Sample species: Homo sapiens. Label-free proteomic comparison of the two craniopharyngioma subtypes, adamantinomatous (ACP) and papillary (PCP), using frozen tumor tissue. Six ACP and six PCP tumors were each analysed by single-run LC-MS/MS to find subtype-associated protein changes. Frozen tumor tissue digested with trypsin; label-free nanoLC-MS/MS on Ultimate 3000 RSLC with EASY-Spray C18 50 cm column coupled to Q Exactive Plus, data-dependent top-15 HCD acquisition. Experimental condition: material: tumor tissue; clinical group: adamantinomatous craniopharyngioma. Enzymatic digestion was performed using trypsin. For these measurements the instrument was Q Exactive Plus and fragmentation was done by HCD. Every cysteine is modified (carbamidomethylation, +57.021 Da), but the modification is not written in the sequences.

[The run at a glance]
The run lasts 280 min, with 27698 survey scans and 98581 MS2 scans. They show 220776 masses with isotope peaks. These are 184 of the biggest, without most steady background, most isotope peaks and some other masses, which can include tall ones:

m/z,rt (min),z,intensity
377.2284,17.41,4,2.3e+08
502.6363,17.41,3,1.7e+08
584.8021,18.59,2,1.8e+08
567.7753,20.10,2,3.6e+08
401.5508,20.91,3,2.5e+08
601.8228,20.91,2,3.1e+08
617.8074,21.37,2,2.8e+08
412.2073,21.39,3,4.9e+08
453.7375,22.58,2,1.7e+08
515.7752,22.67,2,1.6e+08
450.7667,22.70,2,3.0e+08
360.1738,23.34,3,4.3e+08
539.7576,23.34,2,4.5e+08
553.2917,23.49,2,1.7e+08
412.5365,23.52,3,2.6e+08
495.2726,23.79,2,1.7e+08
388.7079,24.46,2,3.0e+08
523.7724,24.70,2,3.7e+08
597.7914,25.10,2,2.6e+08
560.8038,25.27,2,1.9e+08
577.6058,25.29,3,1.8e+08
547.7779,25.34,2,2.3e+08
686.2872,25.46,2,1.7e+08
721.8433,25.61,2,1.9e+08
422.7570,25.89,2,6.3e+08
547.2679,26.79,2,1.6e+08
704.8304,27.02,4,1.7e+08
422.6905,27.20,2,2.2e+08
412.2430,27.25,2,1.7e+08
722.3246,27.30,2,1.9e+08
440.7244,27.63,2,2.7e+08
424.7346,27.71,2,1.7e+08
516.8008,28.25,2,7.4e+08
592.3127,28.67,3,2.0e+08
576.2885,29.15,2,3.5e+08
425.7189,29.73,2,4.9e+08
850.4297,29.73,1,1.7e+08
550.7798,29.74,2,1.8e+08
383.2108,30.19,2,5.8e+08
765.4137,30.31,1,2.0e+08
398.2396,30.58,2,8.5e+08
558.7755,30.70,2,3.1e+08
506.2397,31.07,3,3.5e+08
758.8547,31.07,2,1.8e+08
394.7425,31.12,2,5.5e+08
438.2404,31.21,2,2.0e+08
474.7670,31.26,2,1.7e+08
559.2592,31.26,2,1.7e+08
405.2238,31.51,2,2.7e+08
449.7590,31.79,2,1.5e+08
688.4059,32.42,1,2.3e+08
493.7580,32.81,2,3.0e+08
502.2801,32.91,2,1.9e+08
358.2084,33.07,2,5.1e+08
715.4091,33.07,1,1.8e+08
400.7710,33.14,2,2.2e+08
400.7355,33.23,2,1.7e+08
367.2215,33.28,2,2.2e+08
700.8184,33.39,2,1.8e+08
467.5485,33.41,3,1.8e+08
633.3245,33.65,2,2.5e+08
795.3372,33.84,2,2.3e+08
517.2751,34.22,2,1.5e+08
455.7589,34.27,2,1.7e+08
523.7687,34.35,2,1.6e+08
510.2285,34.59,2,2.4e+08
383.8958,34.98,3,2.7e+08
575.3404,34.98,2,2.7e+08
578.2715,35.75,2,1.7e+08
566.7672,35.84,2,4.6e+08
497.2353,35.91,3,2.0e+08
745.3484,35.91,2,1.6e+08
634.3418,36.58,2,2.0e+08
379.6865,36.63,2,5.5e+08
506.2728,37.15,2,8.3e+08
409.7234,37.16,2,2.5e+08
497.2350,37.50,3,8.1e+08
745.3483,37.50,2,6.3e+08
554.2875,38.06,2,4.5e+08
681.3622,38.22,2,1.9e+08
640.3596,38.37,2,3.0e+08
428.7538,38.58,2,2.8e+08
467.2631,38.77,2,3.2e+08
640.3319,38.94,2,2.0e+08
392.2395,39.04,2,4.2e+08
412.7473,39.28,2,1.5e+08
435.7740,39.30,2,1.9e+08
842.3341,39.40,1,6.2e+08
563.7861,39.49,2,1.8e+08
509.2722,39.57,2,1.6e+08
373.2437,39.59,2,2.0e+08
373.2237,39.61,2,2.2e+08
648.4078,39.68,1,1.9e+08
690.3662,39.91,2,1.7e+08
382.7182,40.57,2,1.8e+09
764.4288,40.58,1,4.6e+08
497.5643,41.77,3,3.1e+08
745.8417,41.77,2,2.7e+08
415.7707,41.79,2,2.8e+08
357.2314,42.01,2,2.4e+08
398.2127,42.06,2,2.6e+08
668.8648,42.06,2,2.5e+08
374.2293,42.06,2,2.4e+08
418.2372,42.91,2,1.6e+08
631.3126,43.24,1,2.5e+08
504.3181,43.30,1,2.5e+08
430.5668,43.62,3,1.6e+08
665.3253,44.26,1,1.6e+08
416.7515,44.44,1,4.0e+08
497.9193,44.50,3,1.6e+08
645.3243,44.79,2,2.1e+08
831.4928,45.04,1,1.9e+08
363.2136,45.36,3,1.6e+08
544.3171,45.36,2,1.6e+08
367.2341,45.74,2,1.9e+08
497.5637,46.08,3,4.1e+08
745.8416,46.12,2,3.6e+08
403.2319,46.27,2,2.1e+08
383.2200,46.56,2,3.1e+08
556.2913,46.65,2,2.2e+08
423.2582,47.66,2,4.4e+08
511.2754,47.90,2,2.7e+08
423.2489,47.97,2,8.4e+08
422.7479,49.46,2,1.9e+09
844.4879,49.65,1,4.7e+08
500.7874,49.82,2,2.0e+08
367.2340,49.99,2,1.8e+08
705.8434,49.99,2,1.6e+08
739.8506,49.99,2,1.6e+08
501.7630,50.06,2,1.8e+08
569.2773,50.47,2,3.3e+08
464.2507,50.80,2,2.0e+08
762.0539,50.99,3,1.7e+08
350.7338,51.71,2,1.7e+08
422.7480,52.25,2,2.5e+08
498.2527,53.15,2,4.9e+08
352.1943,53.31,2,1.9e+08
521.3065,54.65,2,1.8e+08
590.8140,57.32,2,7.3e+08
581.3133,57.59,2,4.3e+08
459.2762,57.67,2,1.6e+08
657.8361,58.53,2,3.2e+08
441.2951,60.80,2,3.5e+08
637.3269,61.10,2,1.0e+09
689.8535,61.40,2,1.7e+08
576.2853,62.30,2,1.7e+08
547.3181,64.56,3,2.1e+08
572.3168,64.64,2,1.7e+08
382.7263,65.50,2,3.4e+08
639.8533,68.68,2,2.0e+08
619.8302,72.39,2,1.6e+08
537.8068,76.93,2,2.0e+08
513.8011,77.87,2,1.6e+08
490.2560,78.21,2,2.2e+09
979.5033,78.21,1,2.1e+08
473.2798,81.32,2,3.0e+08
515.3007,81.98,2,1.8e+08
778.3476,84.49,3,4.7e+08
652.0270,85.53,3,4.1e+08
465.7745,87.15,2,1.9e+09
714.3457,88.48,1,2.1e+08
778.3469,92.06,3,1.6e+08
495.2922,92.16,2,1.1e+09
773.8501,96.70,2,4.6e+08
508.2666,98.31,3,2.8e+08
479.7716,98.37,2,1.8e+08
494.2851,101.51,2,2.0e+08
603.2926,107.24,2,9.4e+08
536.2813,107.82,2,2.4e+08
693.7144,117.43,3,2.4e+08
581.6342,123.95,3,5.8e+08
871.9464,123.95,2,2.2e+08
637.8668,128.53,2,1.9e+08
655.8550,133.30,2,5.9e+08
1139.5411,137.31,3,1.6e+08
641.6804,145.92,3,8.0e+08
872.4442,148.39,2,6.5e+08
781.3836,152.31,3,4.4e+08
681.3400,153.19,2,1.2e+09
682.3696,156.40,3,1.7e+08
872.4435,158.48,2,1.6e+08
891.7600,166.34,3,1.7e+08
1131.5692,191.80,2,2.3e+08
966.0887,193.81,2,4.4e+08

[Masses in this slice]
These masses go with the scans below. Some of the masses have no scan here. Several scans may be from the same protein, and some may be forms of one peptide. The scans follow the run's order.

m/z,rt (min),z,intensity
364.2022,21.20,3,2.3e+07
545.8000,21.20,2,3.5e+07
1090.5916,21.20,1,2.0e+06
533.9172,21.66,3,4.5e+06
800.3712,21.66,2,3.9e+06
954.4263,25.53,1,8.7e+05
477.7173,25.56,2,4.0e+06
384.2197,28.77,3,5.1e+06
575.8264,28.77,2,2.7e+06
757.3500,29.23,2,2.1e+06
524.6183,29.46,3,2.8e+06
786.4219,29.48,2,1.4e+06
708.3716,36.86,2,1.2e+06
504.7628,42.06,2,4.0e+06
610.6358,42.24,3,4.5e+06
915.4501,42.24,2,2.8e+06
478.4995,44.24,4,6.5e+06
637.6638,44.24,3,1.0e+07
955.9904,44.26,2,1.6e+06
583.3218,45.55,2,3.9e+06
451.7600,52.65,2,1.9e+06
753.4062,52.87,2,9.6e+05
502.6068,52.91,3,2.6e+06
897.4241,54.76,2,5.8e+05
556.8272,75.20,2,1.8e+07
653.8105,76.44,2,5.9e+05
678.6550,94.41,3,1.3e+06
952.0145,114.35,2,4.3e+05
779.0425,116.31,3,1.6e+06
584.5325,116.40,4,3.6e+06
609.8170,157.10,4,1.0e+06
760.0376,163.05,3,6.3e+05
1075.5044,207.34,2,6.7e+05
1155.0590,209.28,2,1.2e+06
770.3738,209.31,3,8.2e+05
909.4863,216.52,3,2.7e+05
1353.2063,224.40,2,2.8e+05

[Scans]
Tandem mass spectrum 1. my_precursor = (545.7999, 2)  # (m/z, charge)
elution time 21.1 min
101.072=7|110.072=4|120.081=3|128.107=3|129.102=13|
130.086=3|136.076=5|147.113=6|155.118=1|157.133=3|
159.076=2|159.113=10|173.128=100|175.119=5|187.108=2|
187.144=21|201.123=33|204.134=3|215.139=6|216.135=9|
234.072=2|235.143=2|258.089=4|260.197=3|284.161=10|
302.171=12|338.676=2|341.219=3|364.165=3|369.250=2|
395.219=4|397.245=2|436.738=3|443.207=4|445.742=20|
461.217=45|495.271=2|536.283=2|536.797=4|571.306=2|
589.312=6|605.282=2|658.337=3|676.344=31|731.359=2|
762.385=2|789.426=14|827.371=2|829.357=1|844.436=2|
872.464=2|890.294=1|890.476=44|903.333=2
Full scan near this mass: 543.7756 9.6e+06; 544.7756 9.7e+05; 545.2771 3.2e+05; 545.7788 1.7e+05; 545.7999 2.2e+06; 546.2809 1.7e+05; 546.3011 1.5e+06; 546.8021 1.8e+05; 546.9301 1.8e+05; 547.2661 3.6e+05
Peak labels: 147.11 -> y1 | 204.13 -> y2 | 364.17 -> y3 | 461.22 -> y4 | 589.31 -> y5 | 676.34 -> y6 | 338.68 -> y6 2+ | 789.43 -> y7 | 395.22 -> y7 2+ | 890.48 -> y8 | 445.74 -> y8 2+ | 495.27 -> y9 2+ | 201.12 -> b2 | 302.17 -> b3 | 129.10 -> y1-H2O | 130.09 -> y1-NH3 | 187.11 -> y2-NH3 | 443.21 -> y4-H2O | 658.34 -> y6-H2O | 872.46 -> y8-H2O | 436.74 -> y8-H2O 2+ | 284.16 -> b3-H2O | 397.25 -> b4-H2O | 173.13 -> a2 | 536.80 -> precursor-H2O 2+ | 187.14 -> internal-TI-CO | 215.14 -> internal-TI | 216.14 -> internal-SK | 258.09 -> internal-PC
Best hit: TVTISKPCGK
How sure: 0.99
Close rivals: nothing close

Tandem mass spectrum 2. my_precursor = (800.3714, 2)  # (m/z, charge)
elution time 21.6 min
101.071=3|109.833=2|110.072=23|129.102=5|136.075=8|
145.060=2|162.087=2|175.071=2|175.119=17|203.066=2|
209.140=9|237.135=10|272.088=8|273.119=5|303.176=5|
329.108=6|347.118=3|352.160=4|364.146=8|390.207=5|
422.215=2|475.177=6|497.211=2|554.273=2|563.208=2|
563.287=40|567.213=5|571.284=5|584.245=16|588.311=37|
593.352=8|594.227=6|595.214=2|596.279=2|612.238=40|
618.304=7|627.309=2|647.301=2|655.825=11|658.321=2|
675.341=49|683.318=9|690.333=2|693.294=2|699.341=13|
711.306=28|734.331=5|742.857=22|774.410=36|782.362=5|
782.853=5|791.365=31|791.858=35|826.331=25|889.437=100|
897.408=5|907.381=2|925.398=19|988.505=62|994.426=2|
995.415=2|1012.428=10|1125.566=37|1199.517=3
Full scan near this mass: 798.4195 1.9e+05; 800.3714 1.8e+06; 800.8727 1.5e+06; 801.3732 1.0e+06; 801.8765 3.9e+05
Peak labels: 175.12 -> y1 | 303.18 -> y2 | 390.21 -> y3 | 588.31 -> y5 | 675.34 -> y6 | 774.41 -> y7 | 889.44 -> y8 | 988.51 -> y9 | 1125.57 -> y10 | 563.29 -> y10 2+ | 627.31 -> y11 2+ | 655.83 -> y12 2+ | 699.34 -> y13 2+ | 742.86 -> y14 2+ | 203.07 -> b2 | 347.12 -> b4 | 475.18 -> b5 | 612.24 -> b6 | 711.31 -> b7 | 826.33 -> b8 | 925.40 -> b9 | 1012.43 -> b10 | 571.28 -> y5-NH3 | 658.32 -> y6-NH3 | 554.27 -> y10-H2O 2+ | 618.30 -> y11-H2O 2+ | 690.33 -> y13-H2O 2+ | 272.09 -> b3-H2O | 329.11 -> b4-H2O | 594.23 -> b6-H2O | 595.21 -> b6-NH3 | 693.29 -> b7-H2O | 907.38 -> b9-H2O | 994.43 -> b10-H2O | 995.42 -> b10-NH3 | 175.07 -> a2 | 584.25 -> a6 | 897.41 -> a9 | 791.37 -> precursor-H2O 2+ | 791.86 -> precursor-NH3 2+ | 145.06 -> internal-SG | 209.14 -> internal-HV-CO | 237.14 -> internal-HV | 273.12 -> internal-SGQ | 352.16 -> internal-HVD | 422.22 -> internal-GQHV | 101.07 -> Q immonium | 110.07 -> H immonium
Best hit: DSSGQHVDVSPTSQR
How sure: 0.99
Close rivals: nothing close

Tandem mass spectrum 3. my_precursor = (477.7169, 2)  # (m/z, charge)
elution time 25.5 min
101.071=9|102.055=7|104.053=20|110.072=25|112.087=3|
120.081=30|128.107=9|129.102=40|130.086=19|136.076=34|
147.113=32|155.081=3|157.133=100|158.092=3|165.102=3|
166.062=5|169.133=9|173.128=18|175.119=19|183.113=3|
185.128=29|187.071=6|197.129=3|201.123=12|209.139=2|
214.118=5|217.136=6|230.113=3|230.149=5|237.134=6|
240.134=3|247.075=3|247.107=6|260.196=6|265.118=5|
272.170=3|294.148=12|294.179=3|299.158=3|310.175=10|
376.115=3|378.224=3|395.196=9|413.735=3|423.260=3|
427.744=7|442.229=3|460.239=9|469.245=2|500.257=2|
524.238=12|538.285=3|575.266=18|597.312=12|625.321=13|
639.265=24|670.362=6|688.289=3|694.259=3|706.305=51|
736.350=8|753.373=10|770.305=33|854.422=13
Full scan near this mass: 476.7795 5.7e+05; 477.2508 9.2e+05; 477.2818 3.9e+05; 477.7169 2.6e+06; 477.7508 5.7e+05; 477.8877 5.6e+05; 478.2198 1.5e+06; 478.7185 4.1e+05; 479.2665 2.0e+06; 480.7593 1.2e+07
Peak labels: 147.11 -> y1 | 294.15 -> y2 | 395.20 -> y3 | 524.24 -> y4 | 639.27 -> y5 | 770.31 -> y6 | 185.13 -> b2 | 129.10 -> y1-H2O | 130.09 -> y1-NH3 | 230.15 -> y2-CH4SO | 460.24 -> y4-CH4SO | 575.27 -> y5-CH4SO | 706.31 -> y6-CH4SO | 157.13 -> a2 | 376.12 -> internal-MDE | 102.06 -> E immonium | 104.05 -> M immonium
Best hit: ALMDETM(+15.99)K
How sure: 0.99
Close rivals: nothing close

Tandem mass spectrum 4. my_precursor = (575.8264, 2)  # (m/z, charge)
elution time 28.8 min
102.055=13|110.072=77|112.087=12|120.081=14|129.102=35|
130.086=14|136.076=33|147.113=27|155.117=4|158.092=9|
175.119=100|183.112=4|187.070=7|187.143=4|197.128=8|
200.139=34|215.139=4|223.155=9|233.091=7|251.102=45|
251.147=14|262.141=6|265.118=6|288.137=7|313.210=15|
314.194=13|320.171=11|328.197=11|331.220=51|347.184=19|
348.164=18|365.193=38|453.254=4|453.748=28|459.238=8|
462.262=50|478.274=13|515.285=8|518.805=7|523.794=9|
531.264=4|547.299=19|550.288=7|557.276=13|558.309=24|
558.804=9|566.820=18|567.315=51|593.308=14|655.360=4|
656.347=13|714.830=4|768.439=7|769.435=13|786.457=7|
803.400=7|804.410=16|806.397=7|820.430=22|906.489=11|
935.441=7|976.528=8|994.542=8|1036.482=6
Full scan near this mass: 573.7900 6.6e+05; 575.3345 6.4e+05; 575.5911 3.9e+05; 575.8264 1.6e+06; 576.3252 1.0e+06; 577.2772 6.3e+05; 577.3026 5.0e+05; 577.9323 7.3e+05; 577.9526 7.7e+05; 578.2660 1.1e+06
Peak labels: 175.12 -> y1 | 331.22 -> y2 | 786.46 -> y6 | 462.26 -> y7 2+ | 518.81 -> y8 2+ | 365.19 -> b3 | 478.27 -> b4 | 820.43 -> b7 | 976.53 -> b8 | 158.09 -> y1-NH3 | 313.21 -> y2-H2O | 314.19 -> y2-NH3 | 655.36 -> y5-H2O | 656.35 -> y5-NH3 | 769.44 -> y6-NH3 | 906.49 -> y7-NH3 | 453.25 -> y7-H2O 2+ | 453.75 -> y7-NH3 2+ | 347.18 -> b3-H2O | 348.16 -> b3-NH3 | 803.40 -> b7-NH3 | 200.14 -> a2 | 566.82 -> precursor-H2O 2+ | 567.32 -> precursor-NH3 2+ | 110.07 -> H immonium | 112.09 -> R-NH3 immonium
Best hit: NIHLNLDRR
How sure: 0.99
Close rivals: nothing close

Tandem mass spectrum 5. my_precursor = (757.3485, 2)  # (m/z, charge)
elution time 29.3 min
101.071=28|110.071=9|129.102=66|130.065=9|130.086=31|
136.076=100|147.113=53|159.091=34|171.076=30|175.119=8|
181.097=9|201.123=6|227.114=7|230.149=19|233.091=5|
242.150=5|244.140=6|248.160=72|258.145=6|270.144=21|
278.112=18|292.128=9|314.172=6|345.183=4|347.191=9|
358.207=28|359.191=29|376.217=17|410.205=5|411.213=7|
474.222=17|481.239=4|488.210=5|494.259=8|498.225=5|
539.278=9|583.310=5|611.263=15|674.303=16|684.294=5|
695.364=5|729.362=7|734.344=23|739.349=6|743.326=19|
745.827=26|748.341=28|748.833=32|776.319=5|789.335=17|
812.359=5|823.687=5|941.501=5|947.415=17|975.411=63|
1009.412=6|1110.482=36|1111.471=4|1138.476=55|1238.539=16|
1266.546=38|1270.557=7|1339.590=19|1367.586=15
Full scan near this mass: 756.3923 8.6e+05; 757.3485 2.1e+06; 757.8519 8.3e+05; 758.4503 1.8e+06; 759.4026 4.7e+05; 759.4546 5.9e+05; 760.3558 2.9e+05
Peak labels: 147.11 -> y1 | 248.16 -> y2 | 376.22 -> y3 | 539.28 -> y4 | 1270.56 -> y10 | 244.14 -> b2 | 345.18 -> b3 | 474.22 -> b4 | 674.30 -> b6 | 789.34 -> b7 | 975.41 -> b8 | 488.21 -> b8 2+ | 1138.48 -> b9 | 1266.55 -> b10 | 1367.59 -> b11 | 684.29 -> b11 2+ | 129.10 -> y1-H2O | 130.09 -> y1-NH3 | 230.15 -> y2-H2O | 358.21 -> y3-H2O | 359.19 -> y3-NH3 | 227.11 -> b2-NH3 | 947.42 -> a8 | 1110.48 -> a9 | 1238.54 -> a10 | 1339.59 -> a11 | 748.34 -> precursor-H2O 2+ | 748.83 -> precursor-NH3 2+ | 292.13 -> internal-YQ | 101.07 -> Q immonium | 136.08 -> Y immonium | 159.09 -> W immonium
Best hit: SRTEAES(+27.99)WYQTK
How sure: 0.90
Close rivals: nothing close

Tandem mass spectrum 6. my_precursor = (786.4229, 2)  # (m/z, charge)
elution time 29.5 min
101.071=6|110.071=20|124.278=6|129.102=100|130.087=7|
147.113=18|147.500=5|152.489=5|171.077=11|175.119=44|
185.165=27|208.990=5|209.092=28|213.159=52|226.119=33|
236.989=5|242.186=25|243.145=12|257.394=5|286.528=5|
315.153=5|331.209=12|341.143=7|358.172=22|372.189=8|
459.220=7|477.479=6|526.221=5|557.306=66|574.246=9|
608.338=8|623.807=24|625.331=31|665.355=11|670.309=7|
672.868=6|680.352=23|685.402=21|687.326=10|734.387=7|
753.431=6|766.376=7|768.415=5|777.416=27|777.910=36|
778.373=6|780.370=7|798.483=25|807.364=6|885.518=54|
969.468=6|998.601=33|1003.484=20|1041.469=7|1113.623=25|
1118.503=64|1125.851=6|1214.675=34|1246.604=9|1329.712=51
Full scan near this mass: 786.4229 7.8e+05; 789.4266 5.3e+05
Peak labels: 175.12 -> y1 | 331.21 -> y3 | 557.31 -> y5 | 685.40 -> y6 | 798.48 -> y7 | 885.52 -> y8 | 998.60 -> y9 | 1113.62 -> y10 | 1214.68 -> y11 | 1329.71 -> y12 | 665.36 -> y12 2+ | 243.15 -> b2 | 358.17 -> b3 | 459.22 -> b4 | 574.25 -> b5 | 687.33 -> b6 | 226.12 -> b2-NH3 | 341.14 -> b3-NH3 | 670.31 -> b6-NH3 | 777.42 -> precursor-H2O 2+ | 777.91 -> precursor-NH3 2+ | 242.19 -> internal-IK
Best hit: NKDTDISIKPEGVR
How sure: 0.99
Close rivals: nothing close

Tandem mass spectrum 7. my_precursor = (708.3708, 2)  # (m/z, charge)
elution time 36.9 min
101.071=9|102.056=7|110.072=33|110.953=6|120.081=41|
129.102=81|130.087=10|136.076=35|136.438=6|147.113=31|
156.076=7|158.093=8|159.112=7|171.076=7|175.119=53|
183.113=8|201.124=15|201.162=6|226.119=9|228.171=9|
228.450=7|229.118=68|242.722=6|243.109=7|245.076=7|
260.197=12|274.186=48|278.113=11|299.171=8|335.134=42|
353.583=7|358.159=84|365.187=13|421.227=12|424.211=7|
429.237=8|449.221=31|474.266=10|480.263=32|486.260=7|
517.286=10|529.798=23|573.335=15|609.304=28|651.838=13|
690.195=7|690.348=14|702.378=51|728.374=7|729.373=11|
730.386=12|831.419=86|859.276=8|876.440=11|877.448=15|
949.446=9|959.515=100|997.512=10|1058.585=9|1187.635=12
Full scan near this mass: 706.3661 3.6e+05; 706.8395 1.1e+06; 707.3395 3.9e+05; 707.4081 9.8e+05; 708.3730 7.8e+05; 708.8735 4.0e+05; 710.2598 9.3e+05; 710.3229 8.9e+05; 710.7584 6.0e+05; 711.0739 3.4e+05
Peak labels: 175.12 -> y1 | 274.19 -> y2 | 474.27 -> y4 | 573.34 -> y5 | 702.38 -> y6 | 831.42 -> y7 | 959.52 -> y8 | 480.26 -> y8 2+ | 1058.59 -> y9 | 529.80 -> y9 2+ | 1187.64 -> y10 | 651.84 -> y11 2+ | 229.12 -> b2 | 358.16 -> b3 | 158.09 -> y1-NH3 | 201.12 -> a2 | 228.17 -> internal-VK | 245.08 -> internal-DE | 102.06 -> E immonium
Best hit: LDEVKEQ(+0.98)VAEVR
How sure: 0.99
Close rivals: nothing close

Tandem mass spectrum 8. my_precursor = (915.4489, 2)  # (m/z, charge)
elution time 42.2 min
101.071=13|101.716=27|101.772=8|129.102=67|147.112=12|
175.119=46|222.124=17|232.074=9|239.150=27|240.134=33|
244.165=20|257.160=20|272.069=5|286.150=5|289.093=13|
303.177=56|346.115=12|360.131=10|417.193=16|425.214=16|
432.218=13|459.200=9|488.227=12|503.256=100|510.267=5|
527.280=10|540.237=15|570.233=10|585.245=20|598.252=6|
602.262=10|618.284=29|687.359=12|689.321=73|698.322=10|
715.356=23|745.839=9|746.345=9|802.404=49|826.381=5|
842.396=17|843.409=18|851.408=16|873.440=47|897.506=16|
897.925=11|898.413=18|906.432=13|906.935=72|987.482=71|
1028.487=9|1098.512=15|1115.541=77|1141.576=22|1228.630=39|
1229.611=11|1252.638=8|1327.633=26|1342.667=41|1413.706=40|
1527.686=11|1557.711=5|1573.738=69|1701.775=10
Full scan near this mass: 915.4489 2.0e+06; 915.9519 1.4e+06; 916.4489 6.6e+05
Peak labels: 175.12 -> y1 | 303.18 -> y2 | 432.22 -> y3 | 503.26 -> y4 | 618.28 -> y5 | 689.32 -> y6 | 802.40 -> y7 | 873.44 -> y8 | 987.48 -> y9 | 1115.54 -> y10 | 1228.63 -> y11 | 1342.67 -> y12 | 1413.71 -> y13 | 1573.74 -> y14 | 851.41 -> y15 2+ | 257.16 -> b2 | 417.19 -> b3 | 488.23 -> b4 | 715.36 -> b6 | 843.41 -> b7 | 1028.49 -> b9 | 1141.58 -> b10 | 1327.63 -> b12 | 286.15 -> y2-NH3 | 1098.51 -> y10-NH3 | 842.40 -> y15-H2O 2+ | 239.15 -> b2-H2O | 240.13 -> b2-NH3 | 585.25 -> b5-NH3 | 698.32 -> b6-NH3 | 826.38 -> b7-NH3 | 687.36 -> a6 | 906.94 -> precursor-NH3 2+ | 232.07 -> internal-CA | 346.12 -> internal-CAN | 360.13 -> internal-QCA | 459.20 -> internal-CANL | 101.07 -> Q immonium
Best hit: KQCANLQNAIADAEQR
How sure: 0.99
Close rivals: nothing close

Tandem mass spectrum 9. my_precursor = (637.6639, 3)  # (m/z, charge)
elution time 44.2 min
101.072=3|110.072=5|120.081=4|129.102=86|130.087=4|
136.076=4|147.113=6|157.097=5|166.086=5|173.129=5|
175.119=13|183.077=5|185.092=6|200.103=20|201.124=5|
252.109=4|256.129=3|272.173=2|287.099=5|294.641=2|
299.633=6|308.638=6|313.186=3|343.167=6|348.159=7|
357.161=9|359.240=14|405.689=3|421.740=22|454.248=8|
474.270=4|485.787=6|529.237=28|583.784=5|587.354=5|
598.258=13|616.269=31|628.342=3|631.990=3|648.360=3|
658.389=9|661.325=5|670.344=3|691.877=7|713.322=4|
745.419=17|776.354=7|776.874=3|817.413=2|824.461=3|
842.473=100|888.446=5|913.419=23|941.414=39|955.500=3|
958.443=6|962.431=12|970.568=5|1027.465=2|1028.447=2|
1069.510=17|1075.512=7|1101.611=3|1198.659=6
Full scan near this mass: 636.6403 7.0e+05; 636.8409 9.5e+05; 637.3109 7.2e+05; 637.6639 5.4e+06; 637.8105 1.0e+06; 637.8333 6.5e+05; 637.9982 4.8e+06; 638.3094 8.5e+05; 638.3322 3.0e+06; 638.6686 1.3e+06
Peak labels: 175.12 -> y1 | 359.24 -> y3 | 474.27 -> y4 | 587.35 -> y5 | 658.39 -> y6 | 745.42 -> y7 | 842.47 -> y8 | 421.74 -> y8 2+ | 970.57 -> y9 | 485.79 -> y9 2+ | 1101.61 -> y10 | 1198.66 -> y11 | 648.36 -> y12 2+ | 691.88 -> y13 2+ | 529.24 -> b4 | 616.27 -> b5 | 308.64 -> b5 2+ | 713.32 -> b6 | 357.16 -> b6 2+ | 405.69 -> b7 2+ | 941.41 -> b8 | 1069.51 -> b9 | 583.78 -> b10 2+ | 776.87 -> b14 2+ | 824.46 -> y8-H2O | 598.26 -> b5-H2O | 299.63 -> b5-H2O 2+ | 348.16 -> b6-H2O 2+ | 913.42 -> a8 | 631.99 -> precursor-NH3 3+ | 157.10 -> internal-SP-CO | 185.09 -> internal-SP | 256.13 -> internal-PSA | 313.19 -> internal-KPS | 454.25 -> internal-PPMK | 101.07 -> Q immonium
Best hit: REQDSPPMKPSALDAIR
How sure: 0.99
Close rivals: nothing close
Likely also present: GNDVAFHFNPR, 2+, precursor 637.31. Ions: 272.17 -> y2 | 287.10 -> b3 | 670.34 -> y5 | 817.41 -> y6 | 888.45 -> y7

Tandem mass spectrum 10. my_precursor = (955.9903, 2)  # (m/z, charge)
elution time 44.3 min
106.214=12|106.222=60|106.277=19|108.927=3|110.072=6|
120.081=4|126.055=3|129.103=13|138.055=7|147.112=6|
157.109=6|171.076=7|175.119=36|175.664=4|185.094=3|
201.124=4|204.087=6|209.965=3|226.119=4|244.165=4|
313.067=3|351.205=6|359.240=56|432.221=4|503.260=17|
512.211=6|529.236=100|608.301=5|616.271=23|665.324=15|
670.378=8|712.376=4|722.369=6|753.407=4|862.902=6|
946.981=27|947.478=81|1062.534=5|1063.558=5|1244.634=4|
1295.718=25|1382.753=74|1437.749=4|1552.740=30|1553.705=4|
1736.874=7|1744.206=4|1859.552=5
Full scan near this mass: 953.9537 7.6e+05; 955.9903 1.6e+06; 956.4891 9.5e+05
The same neutral mass as scan 9, at another charge and at about the same time. Recurring here: that scan's b4, b5, y1 and y3.
Peak labels: 175.12 -> y1 | 359.24 -> y3 | 1295.72 -> y12 | 1382.75 -> y13 | 529.24 -> b4 | 616.27 -> b5 | 1552.74 -> b14 | 1736.87 -> b16 | 157.11 -> y1-H2O | 512.21 -> b4-NH3 | 946.98 -> precursor-H2O 2+ | 947.48 -> precursor-NH3 2+ | 185.09 -> internal-SP
Best hit: REQDSPPMKPSALDAIR
How sure: 0.90
Close rivals: nothing close

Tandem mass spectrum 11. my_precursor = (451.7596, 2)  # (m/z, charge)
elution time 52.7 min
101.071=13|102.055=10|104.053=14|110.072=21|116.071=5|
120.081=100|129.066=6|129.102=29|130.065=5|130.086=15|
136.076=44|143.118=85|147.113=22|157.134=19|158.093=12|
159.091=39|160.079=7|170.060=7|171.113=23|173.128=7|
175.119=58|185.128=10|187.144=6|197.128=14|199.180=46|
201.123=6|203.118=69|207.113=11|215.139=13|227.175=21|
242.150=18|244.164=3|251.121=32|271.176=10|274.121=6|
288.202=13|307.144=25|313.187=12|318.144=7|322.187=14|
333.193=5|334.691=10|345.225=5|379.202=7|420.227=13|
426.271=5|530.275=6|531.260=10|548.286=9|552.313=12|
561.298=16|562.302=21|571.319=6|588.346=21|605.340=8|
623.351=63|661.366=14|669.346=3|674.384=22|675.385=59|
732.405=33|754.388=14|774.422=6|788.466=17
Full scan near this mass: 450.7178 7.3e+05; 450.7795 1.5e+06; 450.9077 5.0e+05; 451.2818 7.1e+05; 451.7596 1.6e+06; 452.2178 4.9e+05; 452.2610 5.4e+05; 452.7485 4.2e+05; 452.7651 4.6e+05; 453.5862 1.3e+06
Peak labels: 147.11 -> y1 | 307.14 -> y2 | 420.23 -> y3 | 548.29 -> y4 | 661.37 -> y5 | 732.41 -> y6 | 171.11 -> b2 | 242.15 -> b3 | 129.10 -> y1-H2O | 130.09 -> y1-NH3 | 530.28 -> y4-H2O | 531.26 -> y4-NH3 | 143.12 -> a2 | 313.19 -> internal-ALQ | 426.27 -> internal-IALQ | 101.07 -> Q immonium
Best hit: GIALQLCK
How sure: 0.99
Close rivals: nothing close

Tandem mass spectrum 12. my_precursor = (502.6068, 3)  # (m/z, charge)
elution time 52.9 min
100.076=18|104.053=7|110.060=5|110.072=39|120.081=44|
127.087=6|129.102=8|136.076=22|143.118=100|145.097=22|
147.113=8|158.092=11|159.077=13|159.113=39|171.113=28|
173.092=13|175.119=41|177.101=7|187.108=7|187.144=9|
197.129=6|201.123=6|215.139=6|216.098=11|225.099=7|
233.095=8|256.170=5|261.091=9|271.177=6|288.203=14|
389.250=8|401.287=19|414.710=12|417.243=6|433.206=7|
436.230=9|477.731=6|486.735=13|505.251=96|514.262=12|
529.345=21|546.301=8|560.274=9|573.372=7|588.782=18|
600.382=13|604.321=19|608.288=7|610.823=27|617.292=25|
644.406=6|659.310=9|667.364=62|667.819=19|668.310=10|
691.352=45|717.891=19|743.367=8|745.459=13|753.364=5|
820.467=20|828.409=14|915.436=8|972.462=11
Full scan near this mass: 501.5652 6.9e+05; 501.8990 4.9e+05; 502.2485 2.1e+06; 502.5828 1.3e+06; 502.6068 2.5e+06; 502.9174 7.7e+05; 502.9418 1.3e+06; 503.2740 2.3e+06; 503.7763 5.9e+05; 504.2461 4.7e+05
Peak labels: 175.12 -> y1 | 288.20 -> y2 | 401.29 -> y3 | 529.35 -> y4 | 600.38 -> y5 | 820.47 -> y7 | 546.30 -> y9 2+ | 610.82 -> y10 2+ | 667.36 -> y11 2+ | 717.89 -> y12 2+ | 173.09 -> b2 | 743.37 -> b7 | 158.09 -> y1-NH3 | 271.18 -> y2-NH3 | 145.10 -> a2 | 514.26 -> internal-IERD | 136.08 -> Y immonium
Best hit: ATIERDGYAQILR
How sure: 0.99
Close rivals: nothing close

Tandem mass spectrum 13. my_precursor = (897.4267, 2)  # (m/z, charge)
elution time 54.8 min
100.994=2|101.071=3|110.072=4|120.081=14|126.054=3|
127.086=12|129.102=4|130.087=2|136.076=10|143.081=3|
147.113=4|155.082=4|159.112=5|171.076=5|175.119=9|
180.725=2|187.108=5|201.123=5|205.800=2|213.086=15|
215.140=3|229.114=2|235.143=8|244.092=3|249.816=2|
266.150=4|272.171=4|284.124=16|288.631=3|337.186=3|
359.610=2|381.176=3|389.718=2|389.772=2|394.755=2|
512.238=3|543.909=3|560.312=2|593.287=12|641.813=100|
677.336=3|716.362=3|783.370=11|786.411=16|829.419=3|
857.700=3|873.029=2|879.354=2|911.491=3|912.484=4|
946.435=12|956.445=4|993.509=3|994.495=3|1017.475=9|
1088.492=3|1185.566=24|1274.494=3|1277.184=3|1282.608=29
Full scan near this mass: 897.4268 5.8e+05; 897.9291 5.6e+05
Peak labels: 175.12 -> y1 | 560.31 -> y5 | 786.41 -> y7 | 946.44 -> y8 | 1017.48 -> y9 | 1185.57 -> y11 | 593.29 -> y11 2+ | 1282.61 -> y12 | 641.81 -> y12 2+ | 677.34 -> y13 2+ | 783.37 -> y15 2+ | 229.11 -> b2 | 512.24 -> b5 | 201.12 -> a2 | 143.08 -> internal-AA | 159.11 -> internal-VS-CO | 187.11 -> internal-VS | 213.09 -> internal-PD | 266.15 -> internal-APP | 284.12 -> internal-PDA | 337.19 -> internal-APPA | 381.18 -> internal-PDAP | 101.07 -> Q immonium
Best hit: EVPDAPPAACPEVSQAR
How sure: 0.99
Close rivals: nothing close

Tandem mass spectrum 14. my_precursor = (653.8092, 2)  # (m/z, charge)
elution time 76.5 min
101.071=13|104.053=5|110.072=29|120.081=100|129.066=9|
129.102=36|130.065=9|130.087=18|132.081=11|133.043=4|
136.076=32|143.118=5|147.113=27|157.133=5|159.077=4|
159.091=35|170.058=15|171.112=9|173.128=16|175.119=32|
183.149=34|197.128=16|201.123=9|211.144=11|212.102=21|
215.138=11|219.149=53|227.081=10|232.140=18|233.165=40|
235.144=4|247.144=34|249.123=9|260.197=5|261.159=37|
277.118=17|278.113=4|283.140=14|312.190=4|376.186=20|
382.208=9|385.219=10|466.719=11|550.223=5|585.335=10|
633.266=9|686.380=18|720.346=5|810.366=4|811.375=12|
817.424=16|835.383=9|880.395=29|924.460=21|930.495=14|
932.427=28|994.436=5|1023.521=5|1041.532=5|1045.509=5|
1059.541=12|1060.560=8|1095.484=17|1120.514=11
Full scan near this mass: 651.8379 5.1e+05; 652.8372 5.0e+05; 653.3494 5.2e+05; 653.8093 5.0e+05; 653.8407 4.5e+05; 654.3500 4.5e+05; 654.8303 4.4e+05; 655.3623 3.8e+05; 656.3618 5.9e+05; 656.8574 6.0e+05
Peak labels: 147.11 -> y1 | 260.20 -> y2 | 1120.51 -> y10 | 129.10 -> y1-H2O | 130.09 -> y1-NH3 | 1045.51 -> y9-H2O | 133.04 -> C(cam) immonium | 159.09 -> W immonium
Best hit: WGECDLNTALK
How sure: 0.75
Close rivals: nothing close

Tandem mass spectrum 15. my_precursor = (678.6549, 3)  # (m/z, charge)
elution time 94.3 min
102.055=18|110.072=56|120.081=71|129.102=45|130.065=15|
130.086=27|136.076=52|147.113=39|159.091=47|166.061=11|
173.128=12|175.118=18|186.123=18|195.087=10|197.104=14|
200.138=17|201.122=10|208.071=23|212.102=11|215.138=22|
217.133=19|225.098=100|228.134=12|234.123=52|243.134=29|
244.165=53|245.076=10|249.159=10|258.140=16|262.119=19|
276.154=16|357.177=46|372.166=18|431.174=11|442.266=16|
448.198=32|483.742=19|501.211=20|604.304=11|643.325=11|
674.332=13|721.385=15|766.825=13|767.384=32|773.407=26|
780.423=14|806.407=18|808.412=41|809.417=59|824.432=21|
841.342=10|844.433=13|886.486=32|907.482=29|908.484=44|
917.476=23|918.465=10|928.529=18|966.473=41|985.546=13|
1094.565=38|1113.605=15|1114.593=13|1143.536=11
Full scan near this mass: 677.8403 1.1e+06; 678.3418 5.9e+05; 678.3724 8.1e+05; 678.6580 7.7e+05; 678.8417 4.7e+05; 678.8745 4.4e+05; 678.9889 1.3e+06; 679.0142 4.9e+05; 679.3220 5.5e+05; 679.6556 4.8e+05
Peak labels: 147.11 -> y1 | 276.15 -> y2 | 780.42 -> y6 | 917.48 -> y7 | 767.38 -> y12 2+ | 225.10 -> b2 | 372.17 -> b3 | 501.21 -> b4 | 841.34 -> b7 | 766.83 -> b12 2+ | 129.10 -> y1-H2O | 130.09 -> y1-NH3 | 197.10 -> a2 | 102.06 -> E immonium | 110.07 -> H immonium | 120.08 -> F immonium | 136.08 -> Y immonium
Best hit: SHFEPNEYIHYDLLEK
How sure: 0.99
Close rivals: nothing close

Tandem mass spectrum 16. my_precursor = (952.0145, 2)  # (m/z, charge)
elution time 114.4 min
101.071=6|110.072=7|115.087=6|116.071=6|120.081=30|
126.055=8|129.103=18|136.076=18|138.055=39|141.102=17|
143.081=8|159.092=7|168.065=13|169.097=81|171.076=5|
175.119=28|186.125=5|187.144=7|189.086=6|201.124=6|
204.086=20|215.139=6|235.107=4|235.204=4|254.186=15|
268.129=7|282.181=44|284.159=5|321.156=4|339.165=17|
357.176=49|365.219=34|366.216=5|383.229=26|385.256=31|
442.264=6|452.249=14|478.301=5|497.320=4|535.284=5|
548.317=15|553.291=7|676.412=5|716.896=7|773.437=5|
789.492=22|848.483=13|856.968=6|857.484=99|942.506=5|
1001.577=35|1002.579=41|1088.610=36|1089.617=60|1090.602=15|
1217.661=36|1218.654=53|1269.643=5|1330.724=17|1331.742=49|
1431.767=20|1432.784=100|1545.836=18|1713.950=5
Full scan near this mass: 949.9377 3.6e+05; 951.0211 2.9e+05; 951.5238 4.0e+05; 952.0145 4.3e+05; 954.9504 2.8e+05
Peak labels: none
Best hit: none found
Several fragments fit a peptide of similar m/z: STPAITLESPDIKYPLR, 2+, precursor 951.02. Ions: 175.12 -> y1 | 189.09 -> b2 | 357.18 -> b4 | 385.26 -> y3 | 548.32 -> y4 | 676.41 -> y5 | 1001.58 -> y8 | 1088.61 -> y9

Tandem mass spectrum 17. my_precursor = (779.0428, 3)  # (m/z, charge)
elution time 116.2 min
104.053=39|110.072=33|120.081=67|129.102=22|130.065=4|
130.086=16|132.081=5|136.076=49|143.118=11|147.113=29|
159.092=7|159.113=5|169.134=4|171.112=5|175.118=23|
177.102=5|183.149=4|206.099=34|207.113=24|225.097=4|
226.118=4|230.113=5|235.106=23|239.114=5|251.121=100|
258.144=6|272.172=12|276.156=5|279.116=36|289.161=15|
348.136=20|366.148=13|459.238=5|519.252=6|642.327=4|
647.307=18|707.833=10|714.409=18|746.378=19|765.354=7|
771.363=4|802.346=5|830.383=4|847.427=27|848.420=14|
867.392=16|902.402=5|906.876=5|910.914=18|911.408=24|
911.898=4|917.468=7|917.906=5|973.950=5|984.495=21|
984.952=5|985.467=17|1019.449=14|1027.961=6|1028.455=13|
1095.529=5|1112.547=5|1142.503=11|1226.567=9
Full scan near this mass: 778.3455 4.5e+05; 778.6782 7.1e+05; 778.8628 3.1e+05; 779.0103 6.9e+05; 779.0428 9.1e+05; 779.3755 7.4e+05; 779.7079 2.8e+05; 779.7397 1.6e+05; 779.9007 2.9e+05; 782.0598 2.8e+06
Relative to scan 15, this peptide measures about 301.16 Da heavier. The peaks in common include that scan's y1, y2 and y7. Shifted by that mass: scan 15's b7 to 1142.50 (b10 here).
Peak labels: 147.11 -> y1 | 276.16 -> y2 | 917.47 -> y7 | 459.24 -> y7 2+ | 171.11 -> b2 | 802.35 -> b7 | 1142.50 -> b10 | 973.95 -> b16 2+ | 129.10 -> y1-H2O | 130.09 -> y1-NH3 | 258.14 -> y2-H2O | 143.12 -> a2 | 104.05 -> M immonium | 110.07 -> H immonium | 120.08 -> F immonium | 136.08 -> Y immonium
Best hit: VAMSHFEPNEYIHYDLLEK
How sure: 0.90
Close rivals: nothing close

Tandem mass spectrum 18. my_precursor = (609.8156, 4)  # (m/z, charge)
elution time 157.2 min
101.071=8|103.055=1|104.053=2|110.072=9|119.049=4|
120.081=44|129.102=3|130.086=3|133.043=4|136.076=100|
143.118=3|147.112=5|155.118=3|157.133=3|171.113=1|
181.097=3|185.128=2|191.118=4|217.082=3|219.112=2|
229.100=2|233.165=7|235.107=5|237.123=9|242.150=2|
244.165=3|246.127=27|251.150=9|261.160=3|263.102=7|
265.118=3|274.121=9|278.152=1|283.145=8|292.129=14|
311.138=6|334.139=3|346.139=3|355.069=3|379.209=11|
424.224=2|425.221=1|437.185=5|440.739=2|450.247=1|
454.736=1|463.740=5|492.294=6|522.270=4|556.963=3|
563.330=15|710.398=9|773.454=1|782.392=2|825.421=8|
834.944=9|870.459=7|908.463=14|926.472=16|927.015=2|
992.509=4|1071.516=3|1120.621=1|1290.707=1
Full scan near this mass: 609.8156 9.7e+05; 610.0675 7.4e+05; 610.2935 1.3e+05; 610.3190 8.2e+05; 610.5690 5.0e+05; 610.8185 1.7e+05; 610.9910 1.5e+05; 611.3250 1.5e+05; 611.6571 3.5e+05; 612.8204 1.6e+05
Peak labels: 147.11 -> y1 | 278.15 -> y2 | 425.22 -> y3 | 992.51 -> y8 | 1290.71 -> y11 | 834.94 -> y15 2+ | 556.96 -> y15 3+ | 870.46 -> y16 2+ | 274.12 -> b2 | 437.19 -> b3 | 129.10 -> y1-H2O | 130.09 -> y1-NH3 | 133.04 -> a1 | 246.13 -> a2 | 143.12 -> internal-GL-CO | 157.13 -> internal-IA-CO | 171.11 -> internal-GL | 185.13 -> internal-IA | 233.17 -> internal-FI-CO | 261.16 -> internal-FI | 283.15 -> internal-YF-CO | 311.14 -> internal-YF | 424.22 -> internal-LYF | 104.05 -> M immonium | 110.07 -> H immonium | 120.08 -> F immonium | 136.08 -> Y immonium
Best hit: CLYFIAPSGHGLKPLDIEFMK
How sure: 0.99
Close rivals: nothing close

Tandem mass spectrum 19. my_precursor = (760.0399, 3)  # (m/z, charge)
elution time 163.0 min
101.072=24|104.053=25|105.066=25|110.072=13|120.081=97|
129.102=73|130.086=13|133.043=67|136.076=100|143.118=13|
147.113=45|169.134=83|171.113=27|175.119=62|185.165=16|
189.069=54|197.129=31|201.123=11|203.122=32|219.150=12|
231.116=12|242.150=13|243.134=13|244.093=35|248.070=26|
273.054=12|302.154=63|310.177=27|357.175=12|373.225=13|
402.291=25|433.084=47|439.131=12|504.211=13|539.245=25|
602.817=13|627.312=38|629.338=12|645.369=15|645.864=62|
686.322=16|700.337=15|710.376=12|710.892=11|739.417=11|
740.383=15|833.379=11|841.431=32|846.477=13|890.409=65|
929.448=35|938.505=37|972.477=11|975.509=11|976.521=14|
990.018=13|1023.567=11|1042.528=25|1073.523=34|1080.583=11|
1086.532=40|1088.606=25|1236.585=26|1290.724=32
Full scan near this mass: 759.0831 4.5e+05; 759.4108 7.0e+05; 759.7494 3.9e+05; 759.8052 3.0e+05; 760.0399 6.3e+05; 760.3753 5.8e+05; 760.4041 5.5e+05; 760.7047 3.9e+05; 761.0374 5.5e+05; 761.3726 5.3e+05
Peak labels: 147.11 -> y1 | 310.18 -> y2 | 740.38 -> y6 | 841.43 -> y7 | 972.48 -> y8 | 1073.52 -> y9 | 1236.59 -> y10 | 504.21 -> b4 | 700.34 -> b6 | 929.45 -> b8 | 1042.53 -> b9 | 129.10 -> y1-H2O | 130.09 -> y1-NH3 | 101.07 -> Q immonium | 104.05 -> M immonium | 136.08 -> Y immonium
Best hit: KEMDPVTQLYTMTSTLEYK
How sure: 0.99
Close rivals: nothing close

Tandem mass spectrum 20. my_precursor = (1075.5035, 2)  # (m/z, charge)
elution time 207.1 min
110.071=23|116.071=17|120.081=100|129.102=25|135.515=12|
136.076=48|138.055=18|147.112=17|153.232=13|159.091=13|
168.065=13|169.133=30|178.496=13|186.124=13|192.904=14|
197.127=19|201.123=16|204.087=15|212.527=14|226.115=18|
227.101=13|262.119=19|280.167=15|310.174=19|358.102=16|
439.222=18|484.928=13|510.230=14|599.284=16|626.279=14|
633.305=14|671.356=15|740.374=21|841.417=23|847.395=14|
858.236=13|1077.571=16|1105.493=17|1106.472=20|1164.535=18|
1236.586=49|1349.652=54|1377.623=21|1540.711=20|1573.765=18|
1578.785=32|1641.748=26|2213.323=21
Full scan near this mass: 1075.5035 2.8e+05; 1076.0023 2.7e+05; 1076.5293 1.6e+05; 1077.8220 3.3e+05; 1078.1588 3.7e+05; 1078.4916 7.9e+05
Compared with scan 19, the neutral mass is about 128.11 Da lighter. Recurring here: scan 19's y1, y2, y6, y7 and y10.
Peak labels: 147.11 -> y1 | 310.17 -> y2 | 439.22 -> y3 | 740.37 -> y6 | 841.42 -> y7 | 1236.59 -> y10 | 1349.65 -> y11 | 1578.79 -> y13 | 129.10 -> y1-H2O | 358.10 -> b3-H2O | 136.08 -> Y immonium
Best hit: EMDPVTQLYTMTSTLEYK
How sure: 0.90
Close rivals: nothing close

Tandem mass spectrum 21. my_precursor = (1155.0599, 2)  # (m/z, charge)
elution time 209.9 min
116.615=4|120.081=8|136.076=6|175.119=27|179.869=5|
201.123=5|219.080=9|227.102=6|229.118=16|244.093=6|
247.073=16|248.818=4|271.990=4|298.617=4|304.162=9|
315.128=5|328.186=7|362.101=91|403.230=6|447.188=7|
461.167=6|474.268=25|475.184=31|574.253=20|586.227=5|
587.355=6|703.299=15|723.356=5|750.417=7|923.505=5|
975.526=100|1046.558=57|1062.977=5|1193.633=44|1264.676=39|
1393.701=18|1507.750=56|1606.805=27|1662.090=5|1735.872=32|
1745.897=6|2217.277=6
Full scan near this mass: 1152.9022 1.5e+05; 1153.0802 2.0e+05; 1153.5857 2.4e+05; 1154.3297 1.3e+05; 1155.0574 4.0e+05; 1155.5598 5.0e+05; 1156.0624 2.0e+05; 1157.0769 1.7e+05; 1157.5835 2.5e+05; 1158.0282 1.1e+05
Peak labels: 175.12 -> y1 | 304.16 -> y2 | 403.23 -> y3 | 474.27 -> y4 | 587.36 -> y5 | 750.42 -> y6 | 975.53 -> y8 | 1046.56 -> y9 | 1193.63 -> y10 | 1264.68 -> y11 | 1393.70 -> y12 | 1507.75 -> y13 | 1606.81 -> y14 | 1735.87 -> y15 | 247.07 -> b2 | 362.10 -> b3 | 475.18 -> b4 | 574.25 -> b5 | 703.30 -> b6 | 219.08 -> a2 | 447.19 -> a4 | 201.12 -> internal-DL-CO | 229.12 -> internal-DL | 244.09 -> internal-NE | 315.13 -> internal-NEA | 328.19 -> internal-DLV | 120.08 -> F immonium | 136.08 -> Y immonium
Best hit: DMDLVEVNEAFAPQYLAVER
How sure: 0.99
Close rivals: nothing close

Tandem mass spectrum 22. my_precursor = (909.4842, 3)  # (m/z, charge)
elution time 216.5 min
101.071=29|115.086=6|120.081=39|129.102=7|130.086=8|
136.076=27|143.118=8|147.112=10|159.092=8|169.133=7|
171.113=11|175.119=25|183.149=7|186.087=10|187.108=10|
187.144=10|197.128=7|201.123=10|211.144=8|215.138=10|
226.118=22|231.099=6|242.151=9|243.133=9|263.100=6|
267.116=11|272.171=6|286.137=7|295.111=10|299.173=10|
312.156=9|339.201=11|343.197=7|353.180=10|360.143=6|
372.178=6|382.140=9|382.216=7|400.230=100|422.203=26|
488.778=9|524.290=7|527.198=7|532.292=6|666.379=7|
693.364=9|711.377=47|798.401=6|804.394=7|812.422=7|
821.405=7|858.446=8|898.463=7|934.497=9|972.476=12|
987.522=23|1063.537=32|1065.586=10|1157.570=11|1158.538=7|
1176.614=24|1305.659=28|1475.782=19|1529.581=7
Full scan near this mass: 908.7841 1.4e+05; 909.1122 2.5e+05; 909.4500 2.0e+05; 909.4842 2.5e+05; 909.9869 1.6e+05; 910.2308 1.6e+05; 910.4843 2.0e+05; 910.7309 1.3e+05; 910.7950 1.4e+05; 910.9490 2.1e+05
Peak labels: none
Best hit: unidentified

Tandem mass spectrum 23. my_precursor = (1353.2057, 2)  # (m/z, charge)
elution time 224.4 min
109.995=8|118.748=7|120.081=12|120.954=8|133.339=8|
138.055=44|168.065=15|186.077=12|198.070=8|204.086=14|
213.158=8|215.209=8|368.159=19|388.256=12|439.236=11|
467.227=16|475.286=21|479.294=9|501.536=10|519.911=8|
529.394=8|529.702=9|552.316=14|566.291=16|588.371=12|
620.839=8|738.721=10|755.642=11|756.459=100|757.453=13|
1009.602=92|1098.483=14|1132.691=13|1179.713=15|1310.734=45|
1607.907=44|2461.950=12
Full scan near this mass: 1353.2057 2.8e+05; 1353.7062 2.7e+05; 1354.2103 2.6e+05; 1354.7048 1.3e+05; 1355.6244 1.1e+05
Peak labels: 388.26 -> y4 | 475.29 -> y5 | 588.37 -> y6 | 756.46 -> y8 | 1009.60 -> y11 | 1179.71 -> y13 | 1310.73 -> y14 | 1607.91 -> y17 | 213.16 -> b2 | 1098.48 -> b10 | 368.16 -> internal-GYF | 467.23 -> internal-VGYF | 120.08 -> F immonium
Best hit: IVGYFVSGCDPSIMGIGPVPAISGALK
How sure: 0.90
Close rivals: nothing close

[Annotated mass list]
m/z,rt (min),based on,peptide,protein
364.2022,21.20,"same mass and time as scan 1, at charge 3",TVTISKPCGK,PTN
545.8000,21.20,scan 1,TVTISKPCGK,PTN
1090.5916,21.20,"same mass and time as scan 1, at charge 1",TVTISKPCGK,PTN
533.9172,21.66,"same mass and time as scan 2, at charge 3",DSSGQHVDVSPTSQR,ACO2
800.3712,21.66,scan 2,DSSGQHVDVSPTSQR,ACO2
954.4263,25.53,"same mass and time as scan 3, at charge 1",ALMDETM(+15.99)K,APOE
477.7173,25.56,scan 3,ALMDETM(+15.99)K,APOE
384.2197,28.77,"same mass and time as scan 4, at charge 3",NIHLNLDRR,RBM8A
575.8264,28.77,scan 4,NIHLNLDRR,RBM8A
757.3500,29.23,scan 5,SRTEAES(+27.99)WYQTK,KRT5 (or a close relative)
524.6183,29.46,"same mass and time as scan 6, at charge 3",NKDTDISIKPEGVR,RTN1
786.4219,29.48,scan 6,NKDTDISIKPEGVR,RTN1
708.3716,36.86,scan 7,LDEVKEQ(+0.98)VAEVR,APOE
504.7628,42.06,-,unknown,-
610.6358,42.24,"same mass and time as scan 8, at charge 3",KQCANLQNAIADAEQR,KRT5 (or a close relative)
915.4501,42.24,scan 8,KQCANLQNAIADAEQR,KRT5 (or a close relative)
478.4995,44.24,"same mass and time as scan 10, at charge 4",REQDSPPMKPSALDAIR,RTN1
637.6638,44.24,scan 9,REQDSPPMKPSALDAIR,RTN1
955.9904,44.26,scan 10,REQDSPPMKPSALDAIR,RTN1
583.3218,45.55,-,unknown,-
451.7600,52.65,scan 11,GIALQLCK,DHRS1
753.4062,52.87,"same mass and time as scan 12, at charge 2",ATIERDGYAQILR,ACO2
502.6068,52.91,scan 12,ATIERDGYAQILR,ACO2
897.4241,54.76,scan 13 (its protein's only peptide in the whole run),EVPDAPPAACPEVSQAR,NACAD (rests on one peptide)
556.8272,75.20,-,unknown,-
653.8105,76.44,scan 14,WGECDLNTALK (uncertain),"PTN, if the peptide is right"
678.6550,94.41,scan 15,SHFEPNEYIHYDLLEK,ACO2
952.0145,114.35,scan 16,unknown,-
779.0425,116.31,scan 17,VAMSHFEPNEYIHYDLLEK,ACO2
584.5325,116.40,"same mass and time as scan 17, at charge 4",VAMSHFEPNEYIHYDLLEK,ACO2
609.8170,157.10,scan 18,CLYFIAPSGHGLKPLDIEFMK,SEPTIN7
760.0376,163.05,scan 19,KEMDPVTQLYTMTSTLEYK,ALCAM
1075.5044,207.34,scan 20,EMDPVTQLYTMTSTLEYK,ALCAM
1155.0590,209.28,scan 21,DMDLVEVNEAFAPQYLAVER,ACAA2
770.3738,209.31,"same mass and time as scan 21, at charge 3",DMDLVEVNEAFAPQYLAVER,ACAA2
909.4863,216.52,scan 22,unknown,-
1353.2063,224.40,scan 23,IVGYFVSGCDPSIMGIGPVPAISGALK,ACAA2

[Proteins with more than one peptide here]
- Scans 2, 12, 15 and 17: 4 peptides of Aconitate hydratase, mitochondrial (ACO2, Q99798). These scans cover residues 32-50, 425-437 and 550-564 of its 780 residues.
- Scans 3 and 7: 2 peptides of Apolipoprotein E (APOE, P02649). These scans cover residues 80-87 and 247-258 of its 317 residues.
- Scans 5 and 8: 2 peptides of Keratin, type II cytoskeletal 5 (KRT5, P13647). These scans cover residues 353-364 and 405-420 of its 590 residues.
- Scans 6, 9 and 10: 2 peptides of Reticulon-1 (RTN1, Q16799). These scans cover residues 224-237 and 483-499 of its 776 residues.
- Scans 19 and 20: 2 peptides of CD166 antigen (ALCAM, Q13740). These scans cover residues 190-208 of its 583 residues.
- Scans 21 and 23: 2 peptides of 3-ketoacyl-CoA thiolase, mitochondrial (ACAA2, P42765). These scans cover residues 279-305 and 313-332 of its 397 residues.